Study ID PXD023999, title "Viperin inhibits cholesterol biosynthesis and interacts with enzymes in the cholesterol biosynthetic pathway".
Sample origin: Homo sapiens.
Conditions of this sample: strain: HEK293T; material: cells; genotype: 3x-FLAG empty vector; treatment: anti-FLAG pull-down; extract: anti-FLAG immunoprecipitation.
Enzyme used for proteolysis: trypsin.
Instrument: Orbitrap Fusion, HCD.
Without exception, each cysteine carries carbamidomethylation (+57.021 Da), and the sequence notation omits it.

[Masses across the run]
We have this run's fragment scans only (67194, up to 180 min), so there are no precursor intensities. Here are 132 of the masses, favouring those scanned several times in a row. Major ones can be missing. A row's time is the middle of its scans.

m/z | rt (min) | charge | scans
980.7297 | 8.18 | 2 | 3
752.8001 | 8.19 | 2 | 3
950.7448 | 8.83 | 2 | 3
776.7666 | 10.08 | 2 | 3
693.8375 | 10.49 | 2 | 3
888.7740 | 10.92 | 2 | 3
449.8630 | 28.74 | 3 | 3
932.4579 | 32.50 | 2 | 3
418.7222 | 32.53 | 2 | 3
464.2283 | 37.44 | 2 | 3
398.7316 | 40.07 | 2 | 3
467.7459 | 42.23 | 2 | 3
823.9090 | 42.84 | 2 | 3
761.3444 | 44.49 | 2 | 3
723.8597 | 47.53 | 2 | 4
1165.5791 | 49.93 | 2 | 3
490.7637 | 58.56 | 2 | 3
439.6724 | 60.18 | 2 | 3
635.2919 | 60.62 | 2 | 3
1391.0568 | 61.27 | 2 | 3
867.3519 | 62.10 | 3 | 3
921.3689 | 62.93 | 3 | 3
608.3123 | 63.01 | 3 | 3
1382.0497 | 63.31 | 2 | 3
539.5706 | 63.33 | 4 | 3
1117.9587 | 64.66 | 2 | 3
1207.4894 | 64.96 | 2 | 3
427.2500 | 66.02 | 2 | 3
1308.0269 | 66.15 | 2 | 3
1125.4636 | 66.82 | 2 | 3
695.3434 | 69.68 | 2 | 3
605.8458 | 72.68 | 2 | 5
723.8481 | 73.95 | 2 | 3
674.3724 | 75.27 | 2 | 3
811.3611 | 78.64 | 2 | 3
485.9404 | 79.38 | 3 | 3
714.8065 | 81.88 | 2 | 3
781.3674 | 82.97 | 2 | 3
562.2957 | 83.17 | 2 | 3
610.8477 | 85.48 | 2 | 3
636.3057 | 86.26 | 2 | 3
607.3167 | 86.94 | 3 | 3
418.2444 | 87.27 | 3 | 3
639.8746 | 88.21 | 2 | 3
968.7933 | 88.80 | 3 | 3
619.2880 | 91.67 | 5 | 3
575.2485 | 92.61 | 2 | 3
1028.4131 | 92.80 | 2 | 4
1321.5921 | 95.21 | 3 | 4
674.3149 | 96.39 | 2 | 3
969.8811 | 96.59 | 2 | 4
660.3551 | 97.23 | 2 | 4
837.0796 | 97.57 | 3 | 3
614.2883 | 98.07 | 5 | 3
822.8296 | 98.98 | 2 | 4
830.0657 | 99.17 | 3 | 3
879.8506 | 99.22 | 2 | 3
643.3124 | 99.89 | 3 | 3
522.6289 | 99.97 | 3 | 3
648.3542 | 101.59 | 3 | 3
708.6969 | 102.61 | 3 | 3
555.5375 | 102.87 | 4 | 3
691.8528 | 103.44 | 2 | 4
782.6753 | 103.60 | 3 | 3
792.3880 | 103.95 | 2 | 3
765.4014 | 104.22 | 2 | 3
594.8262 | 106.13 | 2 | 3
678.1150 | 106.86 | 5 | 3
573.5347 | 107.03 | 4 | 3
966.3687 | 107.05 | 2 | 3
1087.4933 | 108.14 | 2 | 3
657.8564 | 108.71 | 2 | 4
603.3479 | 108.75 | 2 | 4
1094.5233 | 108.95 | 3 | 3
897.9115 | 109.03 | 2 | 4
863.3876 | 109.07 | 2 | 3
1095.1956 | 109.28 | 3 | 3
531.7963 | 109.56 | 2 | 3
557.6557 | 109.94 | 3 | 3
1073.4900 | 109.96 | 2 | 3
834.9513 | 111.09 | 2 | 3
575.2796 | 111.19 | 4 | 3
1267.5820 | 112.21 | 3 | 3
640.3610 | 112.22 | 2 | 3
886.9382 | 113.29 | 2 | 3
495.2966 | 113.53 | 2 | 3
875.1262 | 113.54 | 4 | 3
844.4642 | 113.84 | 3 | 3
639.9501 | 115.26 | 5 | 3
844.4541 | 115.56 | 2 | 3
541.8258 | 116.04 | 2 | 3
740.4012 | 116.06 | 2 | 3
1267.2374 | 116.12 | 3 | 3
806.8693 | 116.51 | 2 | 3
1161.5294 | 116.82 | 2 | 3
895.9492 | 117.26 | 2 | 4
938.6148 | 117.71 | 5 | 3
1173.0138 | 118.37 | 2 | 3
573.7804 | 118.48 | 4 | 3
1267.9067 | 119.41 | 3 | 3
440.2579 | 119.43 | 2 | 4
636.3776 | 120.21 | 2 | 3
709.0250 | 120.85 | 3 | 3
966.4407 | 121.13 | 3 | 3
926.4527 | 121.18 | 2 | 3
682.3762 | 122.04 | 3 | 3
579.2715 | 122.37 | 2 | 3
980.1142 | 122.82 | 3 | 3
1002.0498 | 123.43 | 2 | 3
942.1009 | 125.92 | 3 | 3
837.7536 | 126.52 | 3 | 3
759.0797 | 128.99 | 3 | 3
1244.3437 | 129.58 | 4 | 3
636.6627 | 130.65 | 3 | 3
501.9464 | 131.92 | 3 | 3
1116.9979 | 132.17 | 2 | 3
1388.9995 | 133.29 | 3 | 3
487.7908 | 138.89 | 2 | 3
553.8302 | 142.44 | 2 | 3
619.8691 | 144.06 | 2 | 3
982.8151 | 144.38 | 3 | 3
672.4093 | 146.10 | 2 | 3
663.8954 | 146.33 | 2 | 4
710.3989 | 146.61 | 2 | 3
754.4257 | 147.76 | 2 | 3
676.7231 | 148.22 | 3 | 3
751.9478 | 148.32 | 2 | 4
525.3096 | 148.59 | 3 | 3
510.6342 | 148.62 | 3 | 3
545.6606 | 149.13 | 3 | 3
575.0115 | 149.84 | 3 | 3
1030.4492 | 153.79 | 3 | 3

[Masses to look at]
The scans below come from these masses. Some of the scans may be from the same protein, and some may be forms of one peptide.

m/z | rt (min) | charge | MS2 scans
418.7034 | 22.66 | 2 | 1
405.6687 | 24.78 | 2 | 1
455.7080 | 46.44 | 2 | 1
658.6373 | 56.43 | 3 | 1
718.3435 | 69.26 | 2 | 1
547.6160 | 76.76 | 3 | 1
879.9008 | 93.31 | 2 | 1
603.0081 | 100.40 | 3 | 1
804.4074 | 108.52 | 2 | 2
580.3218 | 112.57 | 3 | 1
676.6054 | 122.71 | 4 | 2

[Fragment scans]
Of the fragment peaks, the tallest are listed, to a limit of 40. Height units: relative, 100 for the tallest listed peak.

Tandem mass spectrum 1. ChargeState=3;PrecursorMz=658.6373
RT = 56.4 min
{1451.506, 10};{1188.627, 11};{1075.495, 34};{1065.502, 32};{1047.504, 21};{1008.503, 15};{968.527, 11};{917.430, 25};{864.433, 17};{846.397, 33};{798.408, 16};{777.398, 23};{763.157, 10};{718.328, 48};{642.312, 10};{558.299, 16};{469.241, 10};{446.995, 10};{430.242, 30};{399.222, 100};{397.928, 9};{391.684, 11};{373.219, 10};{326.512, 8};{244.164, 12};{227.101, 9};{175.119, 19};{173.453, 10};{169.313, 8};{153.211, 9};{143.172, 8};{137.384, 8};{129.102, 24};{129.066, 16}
Explained peaks:
175.119,y1
373.219,y3
430.242,y4
558.299,y5
718.328,y6
917.430,y8
1075.495,y10
129.066,b2
ID: GAEPETGSAVSAAQCQGPTR
Posterior probability: 0.90
Next best: none close
Protein: a variant or close relative of Translation initiation factor eIF2B subunit delta (EIF2B4, Q9UI10)

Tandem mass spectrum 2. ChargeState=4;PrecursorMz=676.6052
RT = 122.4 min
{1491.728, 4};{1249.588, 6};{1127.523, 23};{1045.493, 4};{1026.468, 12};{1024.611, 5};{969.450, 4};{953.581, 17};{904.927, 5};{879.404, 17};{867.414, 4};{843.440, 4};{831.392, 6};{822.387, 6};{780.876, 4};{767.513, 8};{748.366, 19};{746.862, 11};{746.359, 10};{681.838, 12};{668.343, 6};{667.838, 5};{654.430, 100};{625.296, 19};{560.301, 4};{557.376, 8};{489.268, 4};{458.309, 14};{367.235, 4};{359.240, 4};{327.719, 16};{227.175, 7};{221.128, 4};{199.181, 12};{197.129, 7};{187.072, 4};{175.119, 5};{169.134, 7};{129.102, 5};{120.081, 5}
Explained peaks:
175.119,y1
359.240,y3
458.309,y4
557.376,y5
654.430,y6
327.719,y6^2+
767.513,y7
953.581,y9
1024.611,y10
843.440,b7
1045.493,b9
1249.588,b11
625.296,b11^2+
681.838,b12^2+
1491.728,b13
746.359,b13^2+
780.876,b14-H2O^2+
831.392,b15-H2O^2+
867.414,b16-NH3^2+
169.134,internal PV-CO
187.072,internal GE
197.129,internal PV
367.235,internal PVVA
120.081,immonium F
746.862,b13^2+ 13C
ID: KTFSHELSDFGLESTAGEIPVVAIR
Posterior probability: 0.99
Next best: none close
Protein: Protein disulfide-isomerase A3 (PDIA3, P30101)
Probable second peptide in the scan: LLTFMGMAVENK, 2+, precursor 677.35. Ions: b2 227.175, y4 489.268, y5 560.301, y7 748.366, y8 879.404, y9 1026.468, y10 1127.523

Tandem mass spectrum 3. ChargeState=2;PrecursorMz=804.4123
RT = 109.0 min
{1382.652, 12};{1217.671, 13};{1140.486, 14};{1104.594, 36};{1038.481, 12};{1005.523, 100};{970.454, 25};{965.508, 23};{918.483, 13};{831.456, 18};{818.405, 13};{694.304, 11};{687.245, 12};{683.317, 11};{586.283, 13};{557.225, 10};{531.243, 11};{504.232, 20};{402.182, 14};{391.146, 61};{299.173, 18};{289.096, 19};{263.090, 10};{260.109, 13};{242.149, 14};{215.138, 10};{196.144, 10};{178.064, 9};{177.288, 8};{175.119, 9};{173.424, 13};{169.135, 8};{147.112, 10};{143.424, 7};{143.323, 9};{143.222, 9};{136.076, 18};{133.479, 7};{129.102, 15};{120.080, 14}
Explained peaks:
147.112,y1
831.456,y8
918.483,y9
1005.523,y10
1104.594,y11
1217.671,y12
263.090,b2
391.146,b3
504.232,b4
129.102,y1-H2O
586.283,b5-NH3
215.138,internal LT
242.149,internal QL
299.173,internal NAL
ID: MMQLVSSGVENALTK
Posterior probability: 0.99
Next best: none close
Protein: Perilipin-2 (PLIN2, Q99541)

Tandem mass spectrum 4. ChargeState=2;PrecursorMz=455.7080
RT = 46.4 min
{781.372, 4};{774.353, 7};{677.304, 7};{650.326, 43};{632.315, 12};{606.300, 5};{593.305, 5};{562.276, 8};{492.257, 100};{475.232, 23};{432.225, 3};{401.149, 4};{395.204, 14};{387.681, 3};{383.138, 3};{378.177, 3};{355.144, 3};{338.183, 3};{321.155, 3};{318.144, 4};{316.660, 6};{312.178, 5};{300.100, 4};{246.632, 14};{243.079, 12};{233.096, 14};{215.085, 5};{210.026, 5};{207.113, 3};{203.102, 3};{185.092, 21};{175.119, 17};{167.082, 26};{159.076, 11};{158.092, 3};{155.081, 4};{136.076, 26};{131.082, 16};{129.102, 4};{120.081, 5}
Explained peaks:
175.119,y1
338.183,y2
395.204,y3
492.257,y4
246.632,y4^2+
593.305,y5
650.326,y6
781.372,y7
158.092,y1-NH3
321.155,y2-NH3
378.177,y3-NH3
475.232,y4-NH3
632.315,y6-H2O
316.660,y6-H2O^2+
243.079,b2-H2O
300.100,b3-H2O
401.149,b4-H2O
233.096,a2
131.082,internal GT-CO
155.081,internal PG
159.076,internal GT
318.144,internal PGY
136.076,immonium Y
ID: EMGTPGYR
Posterior probability: 0.99
Next best: none close
Protein: Ribosomal protein uL30-like (RPL7L1, Q6DKI1)

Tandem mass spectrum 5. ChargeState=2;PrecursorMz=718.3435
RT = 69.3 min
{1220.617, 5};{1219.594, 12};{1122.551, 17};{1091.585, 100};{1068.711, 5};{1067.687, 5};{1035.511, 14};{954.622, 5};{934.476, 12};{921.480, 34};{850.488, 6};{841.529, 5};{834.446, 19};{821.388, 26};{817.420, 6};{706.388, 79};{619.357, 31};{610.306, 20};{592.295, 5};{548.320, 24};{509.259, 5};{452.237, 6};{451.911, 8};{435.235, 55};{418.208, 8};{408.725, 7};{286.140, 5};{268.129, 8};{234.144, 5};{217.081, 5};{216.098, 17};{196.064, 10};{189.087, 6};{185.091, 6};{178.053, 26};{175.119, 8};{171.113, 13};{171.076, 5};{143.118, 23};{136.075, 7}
Explained peaks:
234.144,y2
821.388,y7
934.476,y8
1035.511,y9
1122.551,y10
1219.594,y11
610.306,y11^2+
217.081,b2
509.259,y9-H2O^2+
189.087,a2
286.140,a3
ID: TDPSTLTEEEVSK
Posterior probability: 0.99
Next best: none close
Protein: Monofunctional C1-tetrahydrofolate synthase, mitochondrial (MTHFD1L, Q6UB35)

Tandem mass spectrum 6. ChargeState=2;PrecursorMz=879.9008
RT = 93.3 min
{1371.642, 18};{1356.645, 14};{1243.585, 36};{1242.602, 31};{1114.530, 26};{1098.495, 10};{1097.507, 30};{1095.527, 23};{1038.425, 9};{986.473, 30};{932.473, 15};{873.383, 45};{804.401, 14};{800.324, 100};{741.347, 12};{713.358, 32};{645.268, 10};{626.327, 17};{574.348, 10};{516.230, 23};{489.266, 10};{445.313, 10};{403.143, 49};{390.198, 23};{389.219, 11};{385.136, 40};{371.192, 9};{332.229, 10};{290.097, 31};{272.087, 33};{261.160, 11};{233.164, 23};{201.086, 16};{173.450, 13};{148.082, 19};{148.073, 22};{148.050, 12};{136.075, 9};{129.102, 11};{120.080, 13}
Explained peaks:
390.198,y3
489.266,y4
626.327,y5
713.358,y6
873.383,y7
986.473,y8
1114.530,y9
1243.585,y10
1356.645,y11
201.086,b2
403.143,b4
516.230,b5
645.268,b6
129.102,y1-H2O
1097.507,y9-NH3
385.136,b4-H2O
272.087,internal SSD-H2O
290.097,internal SSD
371.192,internal LEQ
ID: (ac)-ASSDLEQLCSHVNEK
Posterior probability: 0.99
Next best: none close
Protein: SKA complex subunit 1 (SKA1, Q96BD8)

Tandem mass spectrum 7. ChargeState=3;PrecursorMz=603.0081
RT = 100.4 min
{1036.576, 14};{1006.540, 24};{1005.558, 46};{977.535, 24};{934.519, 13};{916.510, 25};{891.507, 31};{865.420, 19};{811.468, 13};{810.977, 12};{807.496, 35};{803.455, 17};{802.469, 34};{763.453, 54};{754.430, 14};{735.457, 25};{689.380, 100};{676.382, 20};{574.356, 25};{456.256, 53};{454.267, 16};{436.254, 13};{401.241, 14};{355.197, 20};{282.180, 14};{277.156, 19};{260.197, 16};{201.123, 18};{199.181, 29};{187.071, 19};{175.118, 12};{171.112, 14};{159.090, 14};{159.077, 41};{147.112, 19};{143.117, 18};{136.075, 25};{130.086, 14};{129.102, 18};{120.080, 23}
Explained peaks:
147.112,y1
260.197,y2
574.356,y5
689.380,y6
802.469,y7
916.510,y8
676.382,y12^2+
754.430,y13^2+
810.977,y14^2+
187.071,b2
456.256,b4
277.156,b5^2+
763.453,b7
891.507,b8
1005.558,b9
129.102,y1-H2O
130.086,y1-NH3
159.077,a2
436.254,internal PPLQ
ID: DALRPPLQNIN(deam)SVQLK
Posterior probability: 0.98
Next best: none close
Protein: Cytoskeleton-associated protein 5 (CKAP5, Q14008)

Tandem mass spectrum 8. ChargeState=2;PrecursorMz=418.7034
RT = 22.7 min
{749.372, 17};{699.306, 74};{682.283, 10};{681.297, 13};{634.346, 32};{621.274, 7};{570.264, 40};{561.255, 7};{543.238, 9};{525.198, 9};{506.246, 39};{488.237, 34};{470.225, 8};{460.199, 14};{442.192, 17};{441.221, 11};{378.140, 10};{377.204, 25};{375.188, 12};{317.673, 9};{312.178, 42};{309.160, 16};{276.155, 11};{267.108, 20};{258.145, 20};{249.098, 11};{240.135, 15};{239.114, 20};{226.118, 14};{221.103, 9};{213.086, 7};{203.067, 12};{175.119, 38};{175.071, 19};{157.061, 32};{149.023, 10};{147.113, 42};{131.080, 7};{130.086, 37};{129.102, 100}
Explained peaks:
147.113,y1
276.155,y2
377.204,y3
506.246,y4
634.346,y5
317.673,y5^2+
749.372,y6
375.188,y6^2+
203.067,b2
460.199,b4
561.255,b5
129.102,y1-H2O
130.086,y1-NH3
258.145,y2-H2O
488.237,y4-H2O
309.160,y5-NH3^2+
442.192,b4-H2O
543.238,b5-H2O
175.071,a2
ID: SDKETEK
Posterior probability: 0.99
Next best: none close
Protein: Cytoskeleton-associated protein 5 (CKAP5, Q14008)

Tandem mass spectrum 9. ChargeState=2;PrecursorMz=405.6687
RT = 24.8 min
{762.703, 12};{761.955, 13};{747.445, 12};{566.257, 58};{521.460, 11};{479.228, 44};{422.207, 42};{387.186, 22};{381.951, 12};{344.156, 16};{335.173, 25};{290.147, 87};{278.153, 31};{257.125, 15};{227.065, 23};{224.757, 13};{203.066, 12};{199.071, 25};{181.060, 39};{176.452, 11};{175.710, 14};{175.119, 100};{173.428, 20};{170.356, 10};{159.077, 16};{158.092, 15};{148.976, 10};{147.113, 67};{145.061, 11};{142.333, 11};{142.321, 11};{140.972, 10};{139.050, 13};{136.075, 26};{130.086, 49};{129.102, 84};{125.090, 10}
Explained peaks:
147.113,y1
278.153,y2
335.173,y3
422.207,y4
479.228,y5
566.257,y6
129.102,y1-H2O
130.086,y1-NH3
227.065,b2-H2O
ID: EDSGSGMK
Posterior probability: 0.99
Next best: none close
Protein: Translation initiation factor eIF2B subunit delta (EIF2B4, Q9UI10)

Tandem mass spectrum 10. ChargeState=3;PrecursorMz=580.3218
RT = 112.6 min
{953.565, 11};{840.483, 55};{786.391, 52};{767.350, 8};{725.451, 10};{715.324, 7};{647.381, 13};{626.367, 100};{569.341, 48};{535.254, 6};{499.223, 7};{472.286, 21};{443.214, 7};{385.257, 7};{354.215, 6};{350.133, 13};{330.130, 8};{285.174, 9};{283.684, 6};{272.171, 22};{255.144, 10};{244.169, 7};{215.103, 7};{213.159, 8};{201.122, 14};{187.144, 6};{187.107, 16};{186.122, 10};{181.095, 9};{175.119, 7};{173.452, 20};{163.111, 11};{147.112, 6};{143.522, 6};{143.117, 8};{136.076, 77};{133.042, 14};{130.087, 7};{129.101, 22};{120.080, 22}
Explained peaks:
175.119,y1
272.171,y2
385.257,y3
472.286,y4
569.341,y5
285.174,y5^2+
626.367,y6
786.391,y7
725.451,b7
840.483,b8
953.565,b9
255.144,y2-NH3
187.107,internal DV-CO
201.122,internal SI
215.103,internal DV
330.130,internal DVD
443.214,internal LDVD
133.042,immonium C(cam)
ID: KVGILDVDLCGPSIPR
Posterior probability: 0.99
Next best: none close
Protein: Cytosolic Fe-S cluster assembly factor NUBP2 (NUBP2, Q9Y5Y2)

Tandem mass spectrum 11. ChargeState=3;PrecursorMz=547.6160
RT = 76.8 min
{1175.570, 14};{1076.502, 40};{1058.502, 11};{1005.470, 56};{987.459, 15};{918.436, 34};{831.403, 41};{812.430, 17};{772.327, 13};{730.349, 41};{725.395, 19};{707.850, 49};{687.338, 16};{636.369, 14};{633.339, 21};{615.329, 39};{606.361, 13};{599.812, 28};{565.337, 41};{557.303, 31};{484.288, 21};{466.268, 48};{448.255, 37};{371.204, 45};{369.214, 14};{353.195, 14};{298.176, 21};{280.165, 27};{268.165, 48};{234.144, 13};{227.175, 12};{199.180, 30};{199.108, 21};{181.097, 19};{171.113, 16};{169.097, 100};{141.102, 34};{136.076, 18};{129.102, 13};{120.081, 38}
Explained peaks:
234.144,y2
371.204,y3
484.288,y4
615.329,y5
730.349,y6
831.403,y7
918.436,y8
1005.470,y9
1076.502,y10
1175.570,y11
687.338,y13^2+
169.097,b2
268.165,b3
466.268,b5
565.337,b6
636.369,b7
129.102,y1-H2O
353.195,y3-H2O
987.459,y9-H2O
1058.502,y10-H2O
448.255,b5-H2O
141.102,a2
171.113,internal AV
181.097,internal PT-H2O
199.108,internal PT
280.165,internal VPT-H2O
298.176,internal VPT
369.214,internal AVPT
ID: PAVPTVASSTDMLHSK
Posterior probability: 0.99
Next best: none close
Protein: Cytoskeleton-associated protein 5 (CKAP5, Q14008)

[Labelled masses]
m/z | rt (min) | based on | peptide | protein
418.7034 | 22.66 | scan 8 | SDKETEK | CKAP5
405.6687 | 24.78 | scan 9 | EDSGSGMK | EIF2B4
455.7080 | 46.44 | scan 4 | EMGTPGYR | RPL7L1
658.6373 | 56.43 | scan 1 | GAEPETGSAVSAAQCQGPTR | a variant or close relative of EIF2B4
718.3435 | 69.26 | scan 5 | TDPSTLTEEEVSK | MTHFD1L
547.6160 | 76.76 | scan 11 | PAVPTVASSTDMLHSK | CKAP5
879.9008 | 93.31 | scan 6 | (ac)-ASSDLEQLCSHVNEK | SKA1
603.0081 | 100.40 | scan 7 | DALRPPLQNIN(deam)SVQLK | CKAP5
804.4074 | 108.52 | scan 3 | MMQLVSSGVENALTK | PLIN2
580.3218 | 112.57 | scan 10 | KVGILDVDLCGPSIPR | NUBP2
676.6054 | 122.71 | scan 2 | KTFSHELSDFGLESTAGEIPVVAIR | PDIA3

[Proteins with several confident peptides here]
- Scans 1 and 9: 2 peptides of Translation initiation factor eIF2B subunit delta (EIF2B4, Q9UI10) or of its close relatives.
- Scans 7, 8 and 11: 3 peptides of Cytoskeleton-associated protein 5 (CKAP5, Q14008). These scans cover residues 197-212, 1809-1815 and 1966-1981 of its 2032 residues.